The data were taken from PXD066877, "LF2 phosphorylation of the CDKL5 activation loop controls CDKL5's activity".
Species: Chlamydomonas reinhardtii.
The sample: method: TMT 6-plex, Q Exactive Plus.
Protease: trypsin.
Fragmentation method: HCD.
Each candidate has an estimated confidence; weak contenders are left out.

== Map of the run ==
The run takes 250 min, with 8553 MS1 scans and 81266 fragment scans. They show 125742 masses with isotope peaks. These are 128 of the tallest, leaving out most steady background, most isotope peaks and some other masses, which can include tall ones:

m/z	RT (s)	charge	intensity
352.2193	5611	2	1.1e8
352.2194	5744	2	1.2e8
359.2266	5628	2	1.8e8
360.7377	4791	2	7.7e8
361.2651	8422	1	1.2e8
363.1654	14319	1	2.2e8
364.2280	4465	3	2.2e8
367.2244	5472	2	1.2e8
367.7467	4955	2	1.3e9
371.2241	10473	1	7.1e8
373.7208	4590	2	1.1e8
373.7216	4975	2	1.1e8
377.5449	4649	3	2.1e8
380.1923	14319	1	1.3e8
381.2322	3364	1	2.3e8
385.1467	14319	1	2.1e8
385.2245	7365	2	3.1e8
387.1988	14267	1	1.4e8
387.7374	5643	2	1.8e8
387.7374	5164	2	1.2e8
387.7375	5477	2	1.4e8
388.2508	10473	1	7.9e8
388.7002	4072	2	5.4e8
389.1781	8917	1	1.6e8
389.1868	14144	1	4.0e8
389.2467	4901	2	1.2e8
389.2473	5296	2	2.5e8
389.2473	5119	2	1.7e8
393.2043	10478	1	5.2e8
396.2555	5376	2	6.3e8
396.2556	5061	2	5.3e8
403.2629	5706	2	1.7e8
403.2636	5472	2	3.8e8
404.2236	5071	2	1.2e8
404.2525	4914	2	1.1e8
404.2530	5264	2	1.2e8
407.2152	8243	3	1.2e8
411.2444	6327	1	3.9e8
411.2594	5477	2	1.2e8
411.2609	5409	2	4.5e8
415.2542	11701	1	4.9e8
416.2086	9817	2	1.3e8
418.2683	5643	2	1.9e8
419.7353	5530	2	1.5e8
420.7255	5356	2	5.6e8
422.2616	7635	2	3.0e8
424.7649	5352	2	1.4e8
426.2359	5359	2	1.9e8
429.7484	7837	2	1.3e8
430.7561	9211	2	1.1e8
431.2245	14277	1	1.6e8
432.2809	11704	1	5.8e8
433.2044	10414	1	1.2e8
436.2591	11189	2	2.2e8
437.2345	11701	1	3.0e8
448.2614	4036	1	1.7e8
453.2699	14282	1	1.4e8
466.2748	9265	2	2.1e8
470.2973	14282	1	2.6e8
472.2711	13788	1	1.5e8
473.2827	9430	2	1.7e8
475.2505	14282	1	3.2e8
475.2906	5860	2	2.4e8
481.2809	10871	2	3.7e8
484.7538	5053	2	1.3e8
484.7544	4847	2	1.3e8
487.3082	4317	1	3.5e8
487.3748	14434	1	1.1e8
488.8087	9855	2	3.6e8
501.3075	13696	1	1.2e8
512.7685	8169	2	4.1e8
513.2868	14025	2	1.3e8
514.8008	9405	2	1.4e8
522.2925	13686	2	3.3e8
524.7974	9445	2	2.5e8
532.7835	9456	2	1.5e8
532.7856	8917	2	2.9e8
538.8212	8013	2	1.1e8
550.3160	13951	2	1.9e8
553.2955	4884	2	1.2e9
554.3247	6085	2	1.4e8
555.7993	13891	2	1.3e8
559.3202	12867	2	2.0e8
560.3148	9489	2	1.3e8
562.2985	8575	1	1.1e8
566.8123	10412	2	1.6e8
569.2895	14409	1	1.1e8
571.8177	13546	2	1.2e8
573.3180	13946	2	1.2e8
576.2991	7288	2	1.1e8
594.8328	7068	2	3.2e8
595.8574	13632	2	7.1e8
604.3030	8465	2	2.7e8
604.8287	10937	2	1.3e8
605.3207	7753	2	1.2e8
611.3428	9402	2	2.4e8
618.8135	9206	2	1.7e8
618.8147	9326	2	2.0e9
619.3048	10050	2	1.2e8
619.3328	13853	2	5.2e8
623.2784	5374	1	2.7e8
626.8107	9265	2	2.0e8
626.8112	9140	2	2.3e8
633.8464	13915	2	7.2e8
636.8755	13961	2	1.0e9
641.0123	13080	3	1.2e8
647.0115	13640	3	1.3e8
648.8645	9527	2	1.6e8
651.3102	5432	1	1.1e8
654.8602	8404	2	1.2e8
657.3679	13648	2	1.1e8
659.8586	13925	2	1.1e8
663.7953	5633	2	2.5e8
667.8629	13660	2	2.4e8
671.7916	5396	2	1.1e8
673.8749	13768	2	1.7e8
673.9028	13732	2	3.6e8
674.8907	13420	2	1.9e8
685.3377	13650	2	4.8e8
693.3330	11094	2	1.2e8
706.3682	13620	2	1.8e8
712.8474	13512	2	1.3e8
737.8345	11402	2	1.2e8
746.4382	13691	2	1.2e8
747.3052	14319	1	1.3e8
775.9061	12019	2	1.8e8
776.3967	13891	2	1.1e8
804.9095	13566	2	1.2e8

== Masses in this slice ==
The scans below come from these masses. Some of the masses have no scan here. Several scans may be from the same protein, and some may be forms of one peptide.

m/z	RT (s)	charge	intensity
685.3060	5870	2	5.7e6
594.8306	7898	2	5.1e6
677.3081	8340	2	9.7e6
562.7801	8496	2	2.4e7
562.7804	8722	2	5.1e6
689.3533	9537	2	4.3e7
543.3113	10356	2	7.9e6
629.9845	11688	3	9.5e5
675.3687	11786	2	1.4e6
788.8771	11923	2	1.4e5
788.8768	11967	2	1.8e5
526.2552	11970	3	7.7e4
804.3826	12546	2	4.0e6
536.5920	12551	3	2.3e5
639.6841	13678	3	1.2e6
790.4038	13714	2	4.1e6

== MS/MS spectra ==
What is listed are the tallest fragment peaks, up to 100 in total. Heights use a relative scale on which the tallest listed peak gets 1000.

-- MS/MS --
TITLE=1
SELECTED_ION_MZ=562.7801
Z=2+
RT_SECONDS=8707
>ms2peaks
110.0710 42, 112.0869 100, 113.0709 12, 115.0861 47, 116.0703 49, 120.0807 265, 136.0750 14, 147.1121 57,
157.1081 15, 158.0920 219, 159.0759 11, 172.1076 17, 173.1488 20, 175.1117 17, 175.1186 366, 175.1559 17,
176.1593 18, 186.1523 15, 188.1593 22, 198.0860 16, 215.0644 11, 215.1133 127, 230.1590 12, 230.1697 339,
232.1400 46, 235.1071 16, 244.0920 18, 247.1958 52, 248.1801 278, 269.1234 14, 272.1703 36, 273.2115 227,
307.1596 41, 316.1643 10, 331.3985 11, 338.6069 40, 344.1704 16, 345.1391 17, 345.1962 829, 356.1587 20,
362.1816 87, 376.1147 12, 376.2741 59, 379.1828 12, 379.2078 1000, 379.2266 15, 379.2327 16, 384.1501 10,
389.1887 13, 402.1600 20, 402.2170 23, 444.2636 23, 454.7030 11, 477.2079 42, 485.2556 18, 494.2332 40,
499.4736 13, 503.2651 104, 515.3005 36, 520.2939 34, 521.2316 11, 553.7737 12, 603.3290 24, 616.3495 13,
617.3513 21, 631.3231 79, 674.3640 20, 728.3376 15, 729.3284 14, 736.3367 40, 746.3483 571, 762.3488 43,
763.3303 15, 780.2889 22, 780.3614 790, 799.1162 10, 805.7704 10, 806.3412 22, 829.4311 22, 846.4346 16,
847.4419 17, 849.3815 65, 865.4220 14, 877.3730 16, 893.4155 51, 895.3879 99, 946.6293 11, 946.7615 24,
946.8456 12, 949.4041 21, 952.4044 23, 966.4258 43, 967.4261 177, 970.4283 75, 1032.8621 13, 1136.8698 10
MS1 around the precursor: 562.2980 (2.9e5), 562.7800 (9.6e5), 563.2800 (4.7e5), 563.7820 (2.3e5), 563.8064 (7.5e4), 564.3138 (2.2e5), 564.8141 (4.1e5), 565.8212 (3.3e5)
Assigned peaks:
112.0869,imm(R-NH3)
120.0807,imm(F)
157.1081,y1-H2O
158.0920,y1-NH3
159.0759,internal-GT
175.1186,y1
215.1133,y2-NH3
230.1697,whole tag
232.1400,y2
244.0920,internal-QD
345.1391,internal-TQD
345.1962,b1
379.2078,y3
402.1600,internal-GTQD
402.2170,b2
477.2079,y4-NH3
485.2556,b3-H2O
494.2332,y4
503.2651,b3
553.7737,parent-H2O++
603.3290,a4
631.3231,b4
728.3376,b5-H2O
729.3284,b5-NH3
746.3483,b5
762.3488,y7-H2O
763.3303,y7-NH3
780.3614,y7
865.4220,a6
893.4155,b6
Match: [+229.1629]-DGTQDFGR
Certainty: firm, 99%
From: Ion transport domain-containing protein (CHLRE_10g434600v5, A0A2K3DA34)

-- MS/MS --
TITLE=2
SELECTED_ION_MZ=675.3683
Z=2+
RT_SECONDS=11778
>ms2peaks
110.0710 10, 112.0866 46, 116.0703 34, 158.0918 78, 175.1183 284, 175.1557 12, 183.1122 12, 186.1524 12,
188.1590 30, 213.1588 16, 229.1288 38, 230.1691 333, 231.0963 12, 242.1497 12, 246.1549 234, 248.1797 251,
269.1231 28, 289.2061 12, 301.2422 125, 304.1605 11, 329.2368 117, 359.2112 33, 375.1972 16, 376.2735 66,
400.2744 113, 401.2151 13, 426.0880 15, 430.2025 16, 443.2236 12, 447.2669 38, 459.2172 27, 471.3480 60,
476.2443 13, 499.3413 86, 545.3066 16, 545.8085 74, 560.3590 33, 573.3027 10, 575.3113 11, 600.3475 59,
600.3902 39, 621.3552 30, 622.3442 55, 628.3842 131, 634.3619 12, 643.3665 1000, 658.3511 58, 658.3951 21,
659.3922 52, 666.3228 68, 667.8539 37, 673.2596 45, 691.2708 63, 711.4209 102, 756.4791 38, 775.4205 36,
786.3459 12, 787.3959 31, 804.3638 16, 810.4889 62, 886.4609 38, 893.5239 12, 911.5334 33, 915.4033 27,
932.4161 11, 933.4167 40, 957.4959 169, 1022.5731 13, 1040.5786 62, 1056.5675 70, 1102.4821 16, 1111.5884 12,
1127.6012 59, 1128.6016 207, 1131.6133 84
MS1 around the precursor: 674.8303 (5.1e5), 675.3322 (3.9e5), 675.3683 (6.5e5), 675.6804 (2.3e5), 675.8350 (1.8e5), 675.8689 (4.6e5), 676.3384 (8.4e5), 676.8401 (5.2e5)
Assigned peaks:
112.0866,imm(R-NH3)
158.0918,y1-NH3
175.1183,y1
229.1288,y2-NH3
230.1691,whole tag
246.1549,y2
301.2422,a1
329.2368,b1
375.1972,y3
400.2744,b2
459.2172,y4-NH3
471.3480,a3
476.2443,y4
499.3413,b3
575.3113,y5
600.3902,a4
628.3842,b4
643.3665,parent-CH4SO++
658.3511,y6-CH4SO
711.4209,b5-CH4SO
775.4205,b5
787.3959,y7-CH4SO
810.4889,b6-CH4SO
886.4609,y8-CH4SO
911.5334,b7-CH4SO
957.4959,y9-CH4SO
1040.5786,b8-CH4SO
Match: [+229.1629]-VAVEM[+15.9949]VTEAR
Certainty: firm, 99%
From: Ion transport domain-containing protein (CHLRE_10g434600v5, A0A2K3DA34)

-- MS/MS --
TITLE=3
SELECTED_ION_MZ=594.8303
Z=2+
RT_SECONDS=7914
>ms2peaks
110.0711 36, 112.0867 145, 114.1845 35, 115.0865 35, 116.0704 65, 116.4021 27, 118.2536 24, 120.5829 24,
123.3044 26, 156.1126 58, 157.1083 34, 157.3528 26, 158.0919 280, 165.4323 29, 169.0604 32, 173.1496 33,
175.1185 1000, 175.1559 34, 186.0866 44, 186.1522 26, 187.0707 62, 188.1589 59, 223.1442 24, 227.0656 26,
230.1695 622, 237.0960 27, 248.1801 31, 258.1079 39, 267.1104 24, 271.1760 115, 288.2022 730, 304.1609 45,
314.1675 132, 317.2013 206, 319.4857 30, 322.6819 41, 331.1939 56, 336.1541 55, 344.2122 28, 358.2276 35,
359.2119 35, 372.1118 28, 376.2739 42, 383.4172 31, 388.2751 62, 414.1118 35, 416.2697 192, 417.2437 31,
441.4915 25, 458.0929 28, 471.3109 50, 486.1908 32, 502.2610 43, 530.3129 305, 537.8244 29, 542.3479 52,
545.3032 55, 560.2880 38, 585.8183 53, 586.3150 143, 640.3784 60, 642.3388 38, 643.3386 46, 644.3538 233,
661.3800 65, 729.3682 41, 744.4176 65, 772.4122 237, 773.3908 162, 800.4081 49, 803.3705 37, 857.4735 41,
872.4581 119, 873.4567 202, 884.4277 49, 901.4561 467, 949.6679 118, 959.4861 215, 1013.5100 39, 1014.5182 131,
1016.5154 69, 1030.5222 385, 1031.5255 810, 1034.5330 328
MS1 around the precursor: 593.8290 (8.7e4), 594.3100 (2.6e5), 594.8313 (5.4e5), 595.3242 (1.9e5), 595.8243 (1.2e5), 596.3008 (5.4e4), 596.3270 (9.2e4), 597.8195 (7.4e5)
Assigned peaks:
112.0867,imm(R-NH3)
157.1083,y1-H2O
158.0919,y1-NH3
175.1185,y1
230.1695,whole tag
258.1079,internal-QE
271.1760,y2-NH3
288.2022,y2
317.2013,b1
388.2751,a2
416.2697,b2
417.2437,y3
486.1908,internal-NNQE
530.3129,b3
545.3032,y4
585.8183,parent-H2O++
586.3150,parent-NH3++
644.3538,b4
744.4176,a5
772.4122,b5
773.3908,y6
872.4581,y7
873.4567,a6
884.4277,b6-NH3
901.4561,b6
Match: [+229.1629]-SVNNQELR
Certainty: firm, 99%
From: Ion transport domain-containing protein (CHLRE_10g434600v5, A0A2K3DA34)

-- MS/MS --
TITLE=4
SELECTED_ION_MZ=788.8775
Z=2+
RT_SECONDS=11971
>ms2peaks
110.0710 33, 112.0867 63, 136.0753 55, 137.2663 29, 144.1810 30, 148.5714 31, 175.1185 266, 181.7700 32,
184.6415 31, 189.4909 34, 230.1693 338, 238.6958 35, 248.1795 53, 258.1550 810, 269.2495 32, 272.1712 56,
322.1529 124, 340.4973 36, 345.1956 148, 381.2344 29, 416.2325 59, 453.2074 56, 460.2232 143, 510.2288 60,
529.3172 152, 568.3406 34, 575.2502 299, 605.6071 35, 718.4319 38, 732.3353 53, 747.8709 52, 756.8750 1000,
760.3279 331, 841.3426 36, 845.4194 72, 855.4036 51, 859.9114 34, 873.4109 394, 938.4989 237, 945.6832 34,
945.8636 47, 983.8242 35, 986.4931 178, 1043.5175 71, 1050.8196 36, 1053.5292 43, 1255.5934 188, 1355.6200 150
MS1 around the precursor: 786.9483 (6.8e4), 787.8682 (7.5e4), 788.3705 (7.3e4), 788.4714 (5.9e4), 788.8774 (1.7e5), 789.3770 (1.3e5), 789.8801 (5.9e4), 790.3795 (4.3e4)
Assigned peaks:
112.0867,imm(R-NH3)
175.1185,y1
230.1693,whole tag
258.1550,y2-CH4SO
322.1529,y2
345.1956,b1
460.2232,b2
575.2502,b3
732.3353,a5
756.8750,parent-CH4SO++
760.3279,b5
845.4194,a6
855.4036,b6-H2O
873.4109,b6
938.4989,y9-CH4SO
986.4931,b7
1043.5175,b8
1053.5292,y10-CH4SO
1255.5934,b10
Match: [+229.1629]-DDDGQLLGPDM[+15.9949]R
Certainty: firm, 99%
From: Ion transport domain-containing protein (CHLRE_10g434600v5, A0A2K3DA34)

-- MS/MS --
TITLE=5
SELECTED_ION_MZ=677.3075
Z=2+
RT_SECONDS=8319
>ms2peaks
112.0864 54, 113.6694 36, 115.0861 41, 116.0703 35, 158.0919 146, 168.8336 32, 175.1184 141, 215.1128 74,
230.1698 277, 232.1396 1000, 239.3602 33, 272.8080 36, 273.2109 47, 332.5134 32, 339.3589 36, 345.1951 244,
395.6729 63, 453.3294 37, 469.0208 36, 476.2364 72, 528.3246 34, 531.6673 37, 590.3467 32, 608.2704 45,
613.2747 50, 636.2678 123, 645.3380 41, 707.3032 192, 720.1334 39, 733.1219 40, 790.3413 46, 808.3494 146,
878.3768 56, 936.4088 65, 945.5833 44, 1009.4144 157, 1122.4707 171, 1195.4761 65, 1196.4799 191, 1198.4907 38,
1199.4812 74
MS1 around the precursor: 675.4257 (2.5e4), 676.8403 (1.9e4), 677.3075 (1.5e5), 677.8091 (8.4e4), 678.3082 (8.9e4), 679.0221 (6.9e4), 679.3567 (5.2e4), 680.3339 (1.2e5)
Assigned peaks:
112.0864,imm(R-NH3)
158.0919,y1-NH3
175.1184,y1
215.1128,y2-NH3
230.1698,whole tag
232.1396,y2
345.1951,b1
476.2364,b2
608.2704,a3
636.2678,b3
707.3032,b4
790.3413,b5-H2O
808.3494,b5
878.3768,y9
936.4088,b7
1009.4144,y10
1122.4707,b9
Match: [+229.1629]-DMC[+57.0215]ATAGADGR
Certainty: firm, 99%
From: Ion transport domain-containing protein (CHLRE_10g434600v5, A0A2K3DA34)

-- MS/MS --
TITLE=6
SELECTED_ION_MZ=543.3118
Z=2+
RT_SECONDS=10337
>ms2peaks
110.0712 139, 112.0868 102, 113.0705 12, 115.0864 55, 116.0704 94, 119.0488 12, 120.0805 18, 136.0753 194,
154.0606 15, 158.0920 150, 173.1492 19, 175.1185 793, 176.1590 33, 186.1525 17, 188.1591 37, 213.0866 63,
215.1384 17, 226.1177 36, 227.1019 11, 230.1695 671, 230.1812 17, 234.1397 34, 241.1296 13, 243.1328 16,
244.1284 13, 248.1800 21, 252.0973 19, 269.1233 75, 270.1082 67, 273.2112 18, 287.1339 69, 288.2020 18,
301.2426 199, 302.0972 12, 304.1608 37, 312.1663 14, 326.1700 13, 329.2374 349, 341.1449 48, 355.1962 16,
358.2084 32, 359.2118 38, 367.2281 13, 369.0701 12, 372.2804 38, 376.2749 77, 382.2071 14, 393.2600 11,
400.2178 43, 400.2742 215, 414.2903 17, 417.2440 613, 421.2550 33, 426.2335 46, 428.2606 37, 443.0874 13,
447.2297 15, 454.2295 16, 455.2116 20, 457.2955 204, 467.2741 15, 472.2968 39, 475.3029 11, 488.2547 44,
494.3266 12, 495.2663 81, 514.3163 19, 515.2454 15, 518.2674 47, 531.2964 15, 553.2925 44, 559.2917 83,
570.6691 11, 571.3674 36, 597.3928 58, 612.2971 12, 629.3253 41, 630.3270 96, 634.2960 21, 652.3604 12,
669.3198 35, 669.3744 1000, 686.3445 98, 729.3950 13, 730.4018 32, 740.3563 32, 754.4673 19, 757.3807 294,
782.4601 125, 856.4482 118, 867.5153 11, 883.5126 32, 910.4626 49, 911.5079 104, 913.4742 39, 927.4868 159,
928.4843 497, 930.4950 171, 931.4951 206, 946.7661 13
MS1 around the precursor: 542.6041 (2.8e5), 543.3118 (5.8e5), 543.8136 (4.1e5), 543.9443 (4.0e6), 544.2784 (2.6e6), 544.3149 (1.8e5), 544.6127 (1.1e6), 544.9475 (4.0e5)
Assigned peaks:
112.0868,imm(R-NH3)
158.0920,y1-NH3
175.1185,y1
213.0866,internal-PD
215.1384,internal-IE-CO
226.1177,internal-AGP
230.1695,whole tag
243.1328,internal-IE
270.1082,internal-GPD
287.1339,y2-NH3
301.2426,a1
304.1608,y2
326.1700,internal-PDI
329.2374,b1
341.1449,internal-AGPD
372.2804,a2
400.2178,y3-NH3
400.2742,b2
417.2440,y3
455.2116,internal-PDIE
457.2955,b3
515.2454,y4-NH3
612.2971,y5-NH3
629.3253,y5
669.3198,y6-NH3
669.3744,b5
686.3445,y6
740.3563,y7-NH3
754.4673,a6
757.3807,y7
782.4601,b6
911.5079,b7
Match: [+229.1629]-VAGPDIER
Certainty: firm, 99%
From: PAS domain-containing protein (CHLRE_08g362050v5, A0A2K3DGK9) (or a close relative)

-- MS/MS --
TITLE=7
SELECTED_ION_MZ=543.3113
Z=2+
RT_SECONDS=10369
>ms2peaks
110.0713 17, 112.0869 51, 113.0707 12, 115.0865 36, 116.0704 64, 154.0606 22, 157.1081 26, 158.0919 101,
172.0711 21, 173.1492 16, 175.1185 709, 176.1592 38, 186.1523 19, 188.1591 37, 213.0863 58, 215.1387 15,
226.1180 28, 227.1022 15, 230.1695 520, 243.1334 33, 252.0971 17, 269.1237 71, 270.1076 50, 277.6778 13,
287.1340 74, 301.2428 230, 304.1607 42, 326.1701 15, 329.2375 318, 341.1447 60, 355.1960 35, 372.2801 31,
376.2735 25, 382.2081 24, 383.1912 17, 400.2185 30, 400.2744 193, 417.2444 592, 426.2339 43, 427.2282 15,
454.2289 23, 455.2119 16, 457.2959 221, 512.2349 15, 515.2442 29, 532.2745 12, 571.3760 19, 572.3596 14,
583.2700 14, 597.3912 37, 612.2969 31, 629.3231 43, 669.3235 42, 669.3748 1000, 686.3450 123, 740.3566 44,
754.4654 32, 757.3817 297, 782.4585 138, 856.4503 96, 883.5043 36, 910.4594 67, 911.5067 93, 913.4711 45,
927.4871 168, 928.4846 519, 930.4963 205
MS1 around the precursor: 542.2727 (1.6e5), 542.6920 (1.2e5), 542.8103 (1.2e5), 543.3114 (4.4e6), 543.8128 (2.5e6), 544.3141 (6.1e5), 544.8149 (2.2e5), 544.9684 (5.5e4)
Same precursor as scan 6. Recurring here: scan 6's b6, b7, y1, y2, y3, y5, y6 and y7.
Assigned peaks:
112.0869,imm(R-NH3)
157.1081,y1-H2O
158.0919,y1-NH3
175.1185,y1
213.0863,internal-PD
215.1387,internal-IE-CO
226.1180,internal-AGP
230.1695,whole tag
243.1334,internal-IE
270.1076,internal-GPD
287.1340,y2-NH3
301.2428,a1
304.1607,y2
326.1701,internal-PDI
329.2375,b1
341.1447,internal-AGPD
372.2801,a2
383.1912,internal-GPDI
400.2185,y3-NH3
400.2744,b2
417.2444,y3
455.2119,internal-PDIE
457.2959,b3
515.2442,y4-NH3
532.2745,y4
612.2969,y5-NH3
629.3231,y5
669.3235,y6-NH3
669.3748,b5
686.3450,y6
740.3566,y7-NH3
754.4654,a6
757.3817,y7
782.4585,b6
883.5043,a7
911.5067,b7
Match: [+229.1629]-VAGPDIER
Certainty: firm, 99%
From: PAS domain-containing protein (CHLRE_08g362050v5, A0A2K3DGK9) (or a close relative)

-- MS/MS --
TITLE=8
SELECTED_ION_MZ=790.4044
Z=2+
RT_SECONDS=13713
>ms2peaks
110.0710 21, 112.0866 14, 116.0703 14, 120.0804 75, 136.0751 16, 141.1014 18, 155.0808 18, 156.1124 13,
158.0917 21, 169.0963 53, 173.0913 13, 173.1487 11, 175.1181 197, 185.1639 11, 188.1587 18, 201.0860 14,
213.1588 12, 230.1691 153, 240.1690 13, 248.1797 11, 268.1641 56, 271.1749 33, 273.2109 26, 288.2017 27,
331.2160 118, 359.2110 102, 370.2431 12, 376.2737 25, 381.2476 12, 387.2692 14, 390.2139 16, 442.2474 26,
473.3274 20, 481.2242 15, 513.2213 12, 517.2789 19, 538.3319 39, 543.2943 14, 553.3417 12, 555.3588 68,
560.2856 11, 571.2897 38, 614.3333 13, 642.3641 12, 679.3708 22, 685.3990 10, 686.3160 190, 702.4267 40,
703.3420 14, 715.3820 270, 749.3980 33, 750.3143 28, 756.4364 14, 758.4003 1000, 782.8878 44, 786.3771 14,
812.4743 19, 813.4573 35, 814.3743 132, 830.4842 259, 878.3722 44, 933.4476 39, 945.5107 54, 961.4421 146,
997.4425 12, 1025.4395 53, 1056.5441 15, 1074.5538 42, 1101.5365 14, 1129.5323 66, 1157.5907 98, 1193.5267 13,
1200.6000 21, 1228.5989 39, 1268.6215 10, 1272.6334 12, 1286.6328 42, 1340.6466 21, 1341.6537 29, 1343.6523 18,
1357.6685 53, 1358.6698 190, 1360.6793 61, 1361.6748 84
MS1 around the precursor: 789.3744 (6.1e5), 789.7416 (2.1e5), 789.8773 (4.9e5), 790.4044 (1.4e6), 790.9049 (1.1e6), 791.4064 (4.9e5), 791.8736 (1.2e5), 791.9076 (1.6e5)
Assigned peaks:
112.0866,imm(R-NH3)
120.0804,imm(F)
158.0917,y1-NH3
175.1181,y1
230.1691,whole tag
268.1641,internal-PAV
271.1749,y2-NH3
288.2017,y2
331.2160,a1
359.2110,b1
370.2431,y3-NH3
381.2476,internal-PAVI
387.2692,y3
442.2474,b2-CH4SO
538.3319,y5-NH3
555.3588,y5
571.2897,b3-CH4SO
685.3990,y6-NH3
686.3160,b4-CH4SO
702.4267,y6
750.3143,b4
758.4003,parent-CH4SO++
813.4573,y7-NH3
814.3743,b5-CH4SO
830.4842,y7
878.3722,b5
945.5107,y8
961.4421,b6-CH4SO
997.4425,a6
1025.4395,b6
1056.5441,y9-H2O
1074.5538,y9
1129.5323,b8-CH4SO
1157.5907,y10-CH4SO
1193.5267,b8
1228.5989,b9-CH4SO
Match: [+229.1629]-EM[+15.9949]EDQFPAVIR
Certainty: firm, 99%
From: Ion transport domain-containing protein (CHLRE_10g434600v5, A0A2K3DA34)

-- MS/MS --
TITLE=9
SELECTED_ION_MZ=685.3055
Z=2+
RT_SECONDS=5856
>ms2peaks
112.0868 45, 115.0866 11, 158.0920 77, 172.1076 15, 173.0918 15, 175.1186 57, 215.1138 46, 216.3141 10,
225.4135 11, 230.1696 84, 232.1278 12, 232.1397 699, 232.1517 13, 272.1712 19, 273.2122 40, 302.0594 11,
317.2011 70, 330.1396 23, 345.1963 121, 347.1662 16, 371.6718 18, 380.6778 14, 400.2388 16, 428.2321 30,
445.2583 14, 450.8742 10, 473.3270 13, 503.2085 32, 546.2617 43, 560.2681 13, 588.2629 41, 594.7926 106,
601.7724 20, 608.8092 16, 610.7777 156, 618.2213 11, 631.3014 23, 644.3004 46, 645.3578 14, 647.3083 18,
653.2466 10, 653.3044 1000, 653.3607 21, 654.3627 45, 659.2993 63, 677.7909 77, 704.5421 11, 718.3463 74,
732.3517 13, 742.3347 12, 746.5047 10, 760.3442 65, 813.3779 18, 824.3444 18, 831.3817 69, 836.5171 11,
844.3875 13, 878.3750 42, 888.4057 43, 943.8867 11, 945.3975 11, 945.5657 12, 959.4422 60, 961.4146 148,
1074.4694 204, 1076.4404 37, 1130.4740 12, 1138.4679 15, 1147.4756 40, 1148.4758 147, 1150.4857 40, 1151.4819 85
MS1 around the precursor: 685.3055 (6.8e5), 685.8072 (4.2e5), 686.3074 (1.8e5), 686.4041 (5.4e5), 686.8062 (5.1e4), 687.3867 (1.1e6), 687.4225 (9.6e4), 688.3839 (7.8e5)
Against scan 5, the neutral mass is about 16.00 Da heavier. Shared peaks include that scan's b1, y1, y2 and y9. Moved by the same mass: that scan's b5 to 824.3444, b9 to 1138.4679.
Assigned peaks:
112.0868,imm(R-NH3)
158.0920,y1-NH3
175.1186,y1
215.1138,y2-NH3
230.1696,whole tag
232.1397,y2
317.2011,a1
330.1396,y3-NH3
345.1963,b1
347.1662,y3
428.2321,b2-CH4SO
546.2617,y6
588.2629,b3-CH4SO
647.3083,y7
653.3044,parent-CH4SO++
659.2993,b4-CH4SO
718.3463,y8
760.3442,b5-CH4SO
824.3444,b5
831.3817,b6-CH4SO
878.3750,y9
888.4057,b7-CH4SO
959.4422,b8-CH4SO
961.4146,y10-CH4SO
1074.4694,b9-CH4SO
1138.4679,b9
Match: [+229.1629]-DM[+15.9949]C[+57.0215]ATAGADGR
Certainty: firm, 99%
From: Ion transport domain-containing protein (CHLRE_10g434600v5, A0A2K3DA34)

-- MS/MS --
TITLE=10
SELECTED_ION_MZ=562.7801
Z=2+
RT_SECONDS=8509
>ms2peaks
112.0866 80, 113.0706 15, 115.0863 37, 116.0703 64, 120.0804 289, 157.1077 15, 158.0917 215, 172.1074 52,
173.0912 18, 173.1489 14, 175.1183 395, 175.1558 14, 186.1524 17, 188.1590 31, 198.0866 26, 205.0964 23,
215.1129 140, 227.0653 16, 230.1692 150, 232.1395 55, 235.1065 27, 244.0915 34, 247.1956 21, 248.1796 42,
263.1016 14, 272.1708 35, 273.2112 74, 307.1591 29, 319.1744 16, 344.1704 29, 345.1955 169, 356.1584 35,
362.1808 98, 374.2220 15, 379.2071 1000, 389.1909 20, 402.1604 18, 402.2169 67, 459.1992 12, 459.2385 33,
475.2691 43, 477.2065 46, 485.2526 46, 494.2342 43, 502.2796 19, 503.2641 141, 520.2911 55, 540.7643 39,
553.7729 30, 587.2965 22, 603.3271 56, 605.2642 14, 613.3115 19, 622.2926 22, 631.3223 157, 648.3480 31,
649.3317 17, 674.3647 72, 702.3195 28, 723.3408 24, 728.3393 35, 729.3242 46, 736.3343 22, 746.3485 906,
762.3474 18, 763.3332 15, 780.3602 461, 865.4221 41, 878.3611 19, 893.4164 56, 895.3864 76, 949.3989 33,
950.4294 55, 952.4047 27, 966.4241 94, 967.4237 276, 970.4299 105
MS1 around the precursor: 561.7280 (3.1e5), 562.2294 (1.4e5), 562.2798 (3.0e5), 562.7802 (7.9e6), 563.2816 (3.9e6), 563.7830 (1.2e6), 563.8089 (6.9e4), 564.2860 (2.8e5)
The same precursor as scan 1, but 3 min earlier. Recurring here: scan 1's b4, b5, b6, y1, y2, y3, y4 and y7.
Assigned peaks:
112.0866,imm(R-NH3)
120.0804,imm(F)
157.1077,y1-H2O
158.0917,y1-NH3
175.1183,y1
205.0964,internal-FG
215.1129,y2-NH3
230.1692,whole tag
232.1395,y2
235.1065,internal-DF-CO
244.0915,internal-QD
263.1016,internal-DF
345.1955,b1
374.2220,a2
379.2071,y3
402.1604,internal-GTQD
402.2169,b2
475.2691,a3
477.2065,y4-NH3
485.2526,b3-H2O
494.2342,y4
503.2641,b3
553.7729,parent-H2O++
603.3271,a4
605.2642,y5-NH3
613.3115,b4-H2O
622.2926,y5
631.3223,b4
723.3408,y6
728.3393,b5-H2O
729.3242,b5-NH3
746.3485,b5
762.3474,y7-H2O
763.3332,y7-NH3
780.3602,y7
865.4221,a6
893.4164,b6
950.4294,b7
Match: [+229.1629]-DGTQDFGR
Certainty: firm, 99%
From: Ion transport domain-containing protein (CHLRE_10g434600v5, A0A2K3DA34)

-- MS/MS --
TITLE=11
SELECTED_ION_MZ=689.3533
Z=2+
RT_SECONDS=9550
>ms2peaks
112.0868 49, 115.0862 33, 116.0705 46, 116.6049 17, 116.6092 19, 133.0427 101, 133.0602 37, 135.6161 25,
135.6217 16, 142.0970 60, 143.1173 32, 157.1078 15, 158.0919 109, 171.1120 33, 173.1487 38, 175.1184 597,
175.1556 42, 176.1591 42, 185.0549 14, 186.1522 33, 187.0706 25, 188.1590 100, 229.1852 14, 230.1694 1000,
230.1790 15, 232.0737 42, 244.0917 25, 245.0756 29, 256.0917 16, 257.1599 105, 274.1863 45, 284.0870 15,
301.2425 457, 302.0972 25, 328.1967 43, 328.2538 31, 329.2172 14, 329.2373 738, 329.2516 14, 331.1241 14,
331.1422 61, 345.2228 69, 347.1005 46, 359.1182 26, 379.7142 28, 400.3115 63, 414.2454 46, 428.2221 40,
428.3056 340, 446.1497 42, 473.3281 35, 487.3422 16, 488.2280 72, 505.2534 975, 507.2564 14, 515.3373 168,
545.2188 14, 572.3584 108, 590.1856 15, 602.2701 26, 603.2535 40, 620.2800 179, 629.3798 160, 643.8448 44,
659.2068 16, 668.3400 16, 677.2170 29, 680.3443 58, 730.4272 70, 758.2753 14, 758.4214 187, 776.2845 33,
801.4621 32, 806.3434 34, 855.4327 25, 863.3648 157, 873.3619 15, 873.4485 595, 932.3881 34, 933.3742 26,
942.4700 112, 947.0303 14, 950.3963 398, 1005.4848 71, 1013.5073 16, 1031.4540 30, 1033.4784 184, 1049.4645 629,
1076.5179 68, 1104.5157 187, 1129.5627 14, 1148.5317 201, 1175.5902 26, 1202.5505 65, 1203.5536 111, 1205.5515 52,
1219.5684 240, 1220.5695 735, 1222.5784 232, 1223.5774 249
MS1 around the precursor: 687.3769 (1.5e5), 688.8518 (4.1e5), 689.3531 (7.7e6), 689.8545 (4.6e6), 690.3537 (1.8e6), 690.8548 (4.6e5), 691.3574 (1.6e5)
Assigned peaks:
112.0868,imm(R-NH3)
133.0427,imm(C(cam))
143.1173,internal-AV-CO
157.1078,y1-H2O
158.0919,y1-NH3
171.1120,internal-AV
175.1184,y1
187.0706,internal-GE
230.1694,whole tag
232.0737,internal-C[+57.0215]A
244.0917,internal-GGE
245.0756,internal-ED
257.1599,y2-NH3
274.1863,y2
284.0870,internal-GED-H2O
301.2425,a1
302.0972,internal-GED
328.1967,y3-NH3
329.2373,b1
331.1241,internal-SGGE
331.1422,internal-C[+57.0215]AV
345.2228,y3
347.1005,internal-DC[+57.0215]A
359.1182,internal-GGED
400.3115,a2
428.3056,b2
487.3422,a3
488.2280,y4-NH3
505.2534,y4
515.3373,b3
572.3584,b4
602.2701,y5-H2O
603.2535,y5-NH3
620.2800,y5
629.3798,b5
680.3443,parent-H2O++
730.4272,a6
758.4214,b6
806.3434,y7
855.4327,b7-H2O
863.3648,y8
873.4485,b7
932.3881,y9-H2O
933.3742,y9-NH3
950.3963,y9
1005.4848,a8
1031.4540,y10-H2O
1033.4784,b8
1049.4645,y10
1076.5179,a9
1104.5157,b9
Match: [+229.1629]-VVSGGEDC[+57.0215]AVR
Certainty: firm, 99%
From: Ion transport domain-containing protein (CHLRE_10g434600v5, A0A2K3DA34)

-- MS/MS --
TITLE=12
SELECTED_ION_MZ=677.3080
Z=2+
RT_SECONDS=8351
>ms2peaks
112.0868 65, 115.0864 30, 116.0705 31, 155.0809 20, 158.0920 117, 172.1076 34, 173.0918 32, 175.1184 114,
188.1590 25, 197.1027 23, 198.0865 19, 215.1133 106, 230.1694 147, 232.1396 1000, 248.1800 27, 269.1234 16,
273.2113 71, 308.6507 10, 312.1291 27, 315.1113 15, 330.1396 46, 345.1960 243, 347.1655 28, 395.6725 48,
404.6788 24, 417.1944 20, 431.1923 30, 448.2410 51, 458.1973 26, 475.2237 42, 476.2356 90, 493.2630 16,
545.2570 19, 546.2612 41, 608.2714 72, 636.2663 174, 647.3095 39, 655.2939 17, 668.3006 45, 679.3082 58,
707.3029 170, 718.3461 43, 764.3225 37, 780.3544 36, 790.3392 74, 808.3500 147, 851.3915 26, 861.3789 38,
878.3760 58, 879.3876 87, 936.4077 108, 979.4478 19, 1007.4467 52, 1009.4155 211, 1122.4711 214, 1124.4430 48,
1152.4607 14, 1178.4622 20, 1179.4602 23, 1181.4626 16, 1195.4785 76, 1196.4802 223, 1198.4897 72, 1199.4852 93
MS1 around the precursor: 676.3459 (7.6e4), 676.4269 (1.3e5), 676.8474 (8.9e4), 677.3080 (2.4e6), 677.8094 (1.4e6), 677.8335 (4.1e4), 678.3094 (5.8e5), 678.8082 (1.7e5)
Same precursor as scan 5. The peaks in common include scan 5's b4, b5, b7, b9, y1, y2, y9 and y10.
Assigned peaks:
112.0868,imm(R-NH3)
155.0809,internal-AT-H2O
158.0920,y1-NH3
173.0918,internal-AT
175.1184,y1
215.1133,y2-NH3
230.1694,whole tag
232.1396,y2
330.1396,y3-NH3
345.1960,b1
347.1655,y3
448.2410,a2
458.1973,y5-NH3
475.2237,y5
476.2356,b2
546.2612,y6
608.2714,a3
636.2663,b3
647.3095,y7
668.3006,parent-H2O++
679.3082,a4
707.3029,b4
718.3461,y8
780.3544,a5
790.3392,b5-H2O
808.3500,b5
851.3915,a6
861.3789,b6-H2O
878.3760,y9
879.3876,b6
936.4077,b7
979.4478,a8
1007.4467,b8
1009.4155,y10
1122.4711,b9
Match: [+229.1629]-DMC[+57.0215]ATAGADGR
Certainty: firm, 99%
From: Ion transport domain-containing protein (CHLRE_10g434600v5, A0A2K3DA34)

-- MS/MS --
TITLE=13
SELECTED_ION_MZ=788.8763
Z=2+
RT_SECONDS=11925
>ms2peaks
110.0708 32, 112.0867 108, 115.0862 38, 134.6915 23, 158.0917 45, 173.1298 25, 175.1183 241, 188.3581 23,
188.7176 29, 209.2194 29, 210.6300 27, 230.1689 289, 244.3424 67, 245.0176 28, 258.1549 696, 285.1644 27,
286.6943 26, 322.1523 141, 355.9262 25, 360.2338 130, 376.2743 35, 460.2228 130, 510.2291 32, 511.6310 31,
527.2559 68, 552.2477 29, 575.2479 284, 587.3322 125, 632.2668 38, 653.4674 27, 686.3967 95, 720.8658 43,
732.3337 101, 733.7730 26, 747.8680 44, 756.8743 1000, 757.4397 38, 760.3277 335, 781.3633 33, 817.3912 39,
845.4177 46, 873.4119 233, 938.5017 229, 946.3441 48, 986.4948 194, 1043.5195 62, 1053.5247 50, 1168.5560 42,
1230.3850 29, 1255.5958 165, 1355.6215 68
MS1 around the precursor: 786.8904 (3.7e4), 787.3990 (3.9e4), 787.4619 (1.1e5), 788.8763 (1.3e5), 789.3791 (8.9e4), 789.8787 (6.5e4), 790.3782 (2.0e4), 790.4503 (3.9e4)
Same precursor as scan 4. Shared peaks include scan 4's b3, b5, b6, b7, b8, b10, y1 and y2.
Assigned peaks:
112.0867,imm(R-NH3)
158.0917,y1-NH3
175.1183,y1
230.1689,whole tag
258.1549,y2-CH4SO
322.1523,y2
460.2228,b2
527.2559,y5-CH4SO
575.2479,b3
632.2668,b4
732.3337,a5
756.8743,parent-CH4SO++
760.3277,b5
845.4177,a6
873.4119,b6
938.5017,y9-CH4SO
986.4948,b7
1043.5195,b8
1053.5247,y10-CH4SO
1168.5560,y11-CH4SO
1255.5958,b10
Match: [+229.1629]-DDDGQLLGPDM[+15.9949]R
Certainty: firm, 99%
From: Ion transport domain-containing protein (CHLRE_10g434600v5, A0A2K3DA34)

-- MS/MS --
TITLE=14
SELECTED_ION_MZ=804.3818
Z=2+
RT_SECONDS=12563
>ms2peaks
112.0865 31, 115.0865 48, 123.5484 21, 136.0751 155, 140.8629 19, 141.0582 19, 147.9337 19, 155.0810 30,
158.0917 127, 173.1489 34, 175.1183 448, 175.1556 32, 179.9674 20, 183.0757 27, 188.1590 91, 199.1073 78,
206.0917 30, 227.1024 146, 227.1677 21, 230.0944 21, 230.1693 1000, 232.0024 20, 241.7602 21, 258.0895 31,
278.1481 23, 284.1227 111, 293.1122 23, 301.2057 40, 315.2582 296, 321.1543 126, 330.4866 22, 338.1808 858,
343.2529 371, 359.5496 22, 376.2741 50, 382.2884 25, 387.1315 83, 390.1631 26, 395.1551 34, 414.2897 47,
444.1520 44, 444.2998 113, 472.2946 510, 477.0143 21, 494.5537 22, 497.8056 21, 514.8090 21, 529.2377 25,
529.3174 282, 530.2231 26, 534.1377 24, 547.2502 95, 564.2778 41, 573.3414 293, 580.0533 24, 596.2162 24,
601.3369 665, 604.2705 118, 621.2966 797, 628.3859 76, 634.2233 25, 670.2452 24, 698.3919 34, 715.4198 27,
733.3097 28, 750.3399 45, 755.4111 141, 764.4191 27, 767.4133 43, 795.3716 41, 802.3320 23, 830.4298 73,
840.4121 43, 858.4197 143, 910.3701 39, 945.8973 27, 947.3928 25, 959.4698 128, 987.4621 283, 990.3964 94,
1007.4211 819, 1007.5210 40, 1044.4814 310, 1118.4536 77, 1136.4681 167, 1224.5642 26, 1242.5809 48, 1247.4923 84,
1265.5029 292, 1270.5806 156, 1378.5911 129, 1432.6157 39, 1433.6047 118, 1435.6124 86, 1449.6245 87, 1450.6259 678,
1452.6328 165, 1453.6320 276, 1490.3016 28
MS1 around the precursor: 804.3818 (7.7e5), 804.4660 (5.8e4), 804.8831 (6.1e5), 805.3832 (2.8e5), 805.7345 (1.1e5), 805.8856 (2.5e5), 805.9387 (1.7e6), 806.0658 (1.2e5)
Assigned peaks:
112.0865,imm(R-NH3)
136.0751,imm(Y)
155.0810,internal-GP
158.0917,y1-NH3
175.1183,y1
199.1073,internal-EP-CO
227.1024,internal-EP
230.0944,internal-PC[+57.0215]-CO
230.1693,whole tag
258.0895,internal-PC[+57.0215]
284.1227,internal-EGP
293.1122,internal-EY
315.2582,a1
321.1543,y2-NH3
338.1808,y2
343.2529,b1
387.1315,internal-EPC[+57.0215]
390.1631,internal-PEY
444.1520,internal-PC[+57.0215]EG
444.2998,a2
472.2946,b2
547.2502,y4-NH3
564.2778,y4
573.3414,a3
601.3369,b3
604.2705,y5-NH3
621.2966,y5
670.2452,internal-PC[+57.0215]EGPE
698.3919,b4
733.3097,y6-NH3
750.3399,y6
795.3716,parent-H2O++
830.4298,a5
840.4121,b5-H2O
858.4197,b5
910.3701,y7
959.4698,a6
987.4621,b6
990.3964,y8-NH3
1007.4211,y8
1044.4814,b7
1118.4536,y9-H2O
1136.4681,y9
1242.5809,a9
1247.4923,y10-H2O
1265.5029,y10
1270.5806,b9
Match: [+229.1629]-LEEPC[+57.0215]EGPEYR
Certainty: firm, 99%
From: PAS domain-containing protein (CHLRE_08g362050v5, A0A2K3DGK9)

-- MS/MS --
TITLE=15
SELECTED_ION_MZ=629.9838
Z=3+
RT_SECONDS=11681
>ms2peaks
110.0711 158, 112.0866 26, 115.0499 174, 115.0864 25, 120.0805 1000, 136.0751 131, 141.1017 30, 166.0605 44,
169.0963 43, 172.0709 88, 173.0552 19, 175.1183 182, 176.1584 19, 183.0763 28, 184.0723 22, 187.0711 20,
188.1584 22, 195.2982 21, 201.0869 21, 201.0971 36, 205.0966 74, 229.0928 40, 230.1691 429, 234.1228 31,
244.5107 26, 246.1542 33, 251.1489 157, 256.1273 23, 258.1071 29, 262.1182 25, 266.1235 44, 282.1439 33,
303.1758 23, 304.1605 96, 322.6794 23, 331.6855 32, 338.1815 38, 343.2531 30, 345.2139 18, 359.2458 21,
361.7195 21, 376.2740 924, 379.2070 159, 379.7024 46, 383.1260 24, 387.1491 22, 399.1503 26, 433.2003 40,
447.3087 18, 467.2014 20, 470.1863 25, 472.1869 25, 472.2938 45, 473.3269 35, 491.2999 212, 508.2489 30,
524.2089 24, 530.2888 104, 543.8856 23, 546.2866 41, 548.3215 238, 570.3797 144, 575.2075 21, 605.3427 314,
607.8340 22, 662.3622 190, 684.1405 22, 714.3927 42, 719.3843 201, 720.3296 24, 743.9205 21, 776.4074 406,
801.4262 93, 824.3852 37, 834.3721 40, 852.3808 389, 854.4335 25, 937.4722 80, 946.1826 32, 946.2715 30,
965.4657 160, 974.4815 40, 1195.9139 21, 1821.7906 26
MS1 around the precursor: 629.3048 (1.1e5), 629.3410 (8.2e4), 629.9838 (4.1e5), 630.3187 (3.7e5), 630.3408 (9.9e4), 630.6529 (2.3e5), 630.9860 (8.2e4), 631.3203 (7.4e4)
Assigned peaks:
110.0711,imm(H)
115.0499,internal-GG
120.0805,imm(F)
172.0709,internal-GGG
173.0552,internal-GD
205.0966,internal-FG
229.0928,internal-GGGG
230.1691,whole tag
246.1542,y2++
251.1489,b2
258.1071,internal-QE
262.1182,internal-FGG
266.1235,internal-HQ
303.1758,y4++
322.6794,y5-H2O++
331.6855,y5++
359.2458,y1-NH3
376.2740,y1
379.2070,b3
379.7024,y7-H2O++
387.1491,internal-QEE
491.2999,y2
508.2489,b4
524.2089,internal-HQEE
548.3215,y3
605.3427,y4
662.3622,y5
719.3843,y6
720.3296,b6-H2O
776.4074,y7
824.3852,a8
834.3721,b8-H2O
852.3808,b8
937.4722,a9
965.4657,b9
Match: IHQEETGGLFGGGGGDK[+229.1629]
Certainty: firm, 99%
From: Ion transport domain-containing protein (CHLRE_10g434600v5, A0A2K3DA34)

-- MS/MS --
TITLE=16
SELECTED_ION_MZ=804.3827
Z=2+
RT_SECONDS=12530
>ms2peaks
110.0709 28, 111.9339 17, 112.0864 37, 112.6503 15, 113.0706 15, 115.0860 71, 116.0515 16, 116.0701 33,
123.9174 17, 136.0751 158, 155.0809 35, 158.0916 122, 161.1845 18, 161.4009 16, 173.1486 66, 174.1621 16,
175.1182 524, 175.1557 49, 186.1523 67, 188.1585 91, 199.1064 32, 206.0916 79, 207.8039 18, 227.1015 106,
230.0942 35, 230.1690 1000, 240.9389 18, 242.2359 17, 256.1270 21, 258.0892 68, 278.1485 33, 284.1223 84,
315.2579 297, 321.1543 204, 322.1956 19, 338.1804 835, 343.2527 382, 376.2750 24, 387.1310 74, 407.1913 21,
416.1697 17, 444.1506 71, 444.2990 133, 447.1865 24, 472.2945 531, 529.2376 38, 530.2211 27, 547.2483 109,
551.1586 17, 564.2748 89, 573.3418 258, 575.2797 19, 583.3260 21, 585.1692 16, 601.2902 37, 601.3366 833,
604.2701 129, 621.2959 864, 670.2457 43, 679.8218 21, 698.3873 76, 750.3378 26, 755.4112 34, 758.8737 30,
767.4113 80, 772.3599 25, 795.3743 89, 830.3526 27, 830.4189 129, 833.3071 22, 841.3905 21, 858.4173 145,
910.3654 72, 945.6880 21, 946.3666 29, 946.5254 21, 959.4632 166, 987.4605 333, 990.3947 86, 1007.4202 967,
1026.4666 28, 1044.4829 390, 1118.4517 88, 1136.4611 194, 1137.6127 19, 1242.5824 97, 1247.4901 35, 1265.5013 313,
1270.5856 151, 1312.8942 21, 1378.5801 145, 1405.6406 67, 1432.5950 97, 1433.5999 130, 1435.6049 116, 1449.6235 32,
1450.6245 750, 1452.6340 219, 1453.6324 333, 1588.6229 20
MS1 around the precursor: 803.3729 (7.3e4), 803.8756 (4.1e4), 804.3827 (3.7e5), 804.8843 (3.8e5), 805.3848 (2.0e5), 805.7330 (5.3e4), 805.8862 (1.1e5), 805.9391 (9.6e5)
Same precursor as scan 14. The peaks in common include scan 14's y2, y4, y5, y6, y7, y8, y9 and y10.
Assigned peaks:
112.0864,imm(R-NH3)
136.0751,imm(Y)
155.0809,internal-GP
158.0916,y1-NH3
175.1182,y1
199.1064,internal-EP-CO
227.1015,internal-EP
230.0942,internal-PC[+57.0215]-CO
230.1690,whole tag
258.0892,internal-PC[+57.0215]
284.1223,internal-EGP
315.2579,a1
321.1543,y2-NH3
338.1804,y2
343.2527,b1
387.1310,internal-EPC[+57.0215]
444.1506,internal-PC[+57.0215]EG
444.2990,a2
447.1865,internal-GPEY
472.2945,b2
547.2483,y4-NH3
564.2748,y4
573.3418,a3
583.3260,b3-H2O
601.3366,b3
604.2701,y5-NH3
621.2959,y5
670.2457,internal-PC[+57.0215]EGPE
698.3873,b4
750.3378,y6
795.3743,parent-H2O++
830.4189,a5
858.4173,b5
910.3654,y7
959.4632,a6
987.4605,b6
990.3947,y8-NH3
1007.4202,y8
1026.4666,b7-H2O
1044.4829,b7
1118.4517,y9-H2O
1136.4611,y9
1242.5824,a9
1247.4901,y10-H2O
1265.5013,y10
1270.5856,b9
Match: [+229.1629]-LEEPC[+57.0215]EGPEYR
Certainty: firm, 99%
From: PAS domain-containing protein (CHLRE_08g362050v5, A0A2K3DGK9)

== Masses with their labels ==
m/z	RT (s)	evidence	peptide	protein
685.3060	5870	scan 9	[+229.1629]-DM[+15.9949]C[+57.0215]ATAGADGR	Ion transport domain-containing protein (A0A2K3DA34)
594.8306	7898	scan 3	[+229.1629]-SVNNQELR	Ion transport domain-containing protein (A0A2K3DA34)
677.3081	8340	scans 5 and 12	[+229.1629]-DMC[+57.0215]ATAGADGR	Ion transport domain-containing protein (A0A2K3DA34)
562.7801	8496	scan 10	[+229.1629]-DGTQDFGR	Ion transport domain-containing protein (A0A2K3DA34)
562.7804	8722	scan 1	[+229.1629]-DGTQDFGR	Ion transport domain-containing protein (A0A2K3DA34)
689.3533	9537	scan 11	[+229.1629]-VVSGGEDC[+57.0215]AVR	Ion transport domain-containing protein (A0A2K3DA34)
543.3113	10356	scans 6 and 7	[+229.1629]-VAGPDIER	PAS domain-containing protein (A0A2K3DGK9) (or a close relative)
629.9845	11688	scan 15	IHQEETGGLFGGGGGDK[+229.1629]	Ion transport domain-containing protein (A0A2K3DA34)
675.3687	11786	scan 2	[+229.1629]-VAVEM[+15.9949]VTEAR	Ion transport domain-containing protein (A0A2K3DA34)
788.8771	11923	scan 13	[+229.1629]-DDDGQLLGPDM[+15.9949]R	Ion transport domain-containing protein (A0A2K3DA34)
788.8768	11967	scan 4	[+229.1629]-DDDGQLLGPDM[+15.9949]R	Ion transport domain-containing protein (A0A2K3DA34)
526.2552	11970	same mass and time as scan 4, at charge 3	[+229.1629]-DDDGQLLGPDM[+15.9949]R	Ion transport domain-containing protein (A0A2K3DA34)
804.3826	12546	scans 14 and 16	[+229.1629]-LEEPC[+57.0215]EGPEYR	PAS domain-containing protein (A0A2K3DGK9)
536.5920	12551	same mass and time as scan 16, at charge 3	[+229.1629]-LEEPC[+57.0215]EGPEYR	PAS domain-containing protein (A0A2K3DGK9)
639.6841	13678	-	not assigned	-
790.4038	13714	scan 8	[+229.1629]-EM[+15.9949]EDQFPAVIR	Ion transport domain-containing protein (A0A2K3DA34)

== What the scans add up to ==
- Scans 1, 2, 3, 4, 5, 8, 9, 10, 11, 12, 13 and 15: 8 peptides of Ion transport domain-containing protein (CHLRE_10g434600v5, A0A2K3DA34). These scans cover residues 330-340, 454-464, 1112-1128, 1177-1188, 1212-1221, 1580-1587, 1775-1785 and 1793-1800 of its 1857 residues.
- Scans 6, 7, 14 and 16: 2 peptides of PAS domain-containing protein (CHLRE_08g362050v5, A0A2K3DGK9). These scans cover residues 2517-2524 and 2553-2563 of its 2854 residues. 1 of the peptides could also come from a close relative.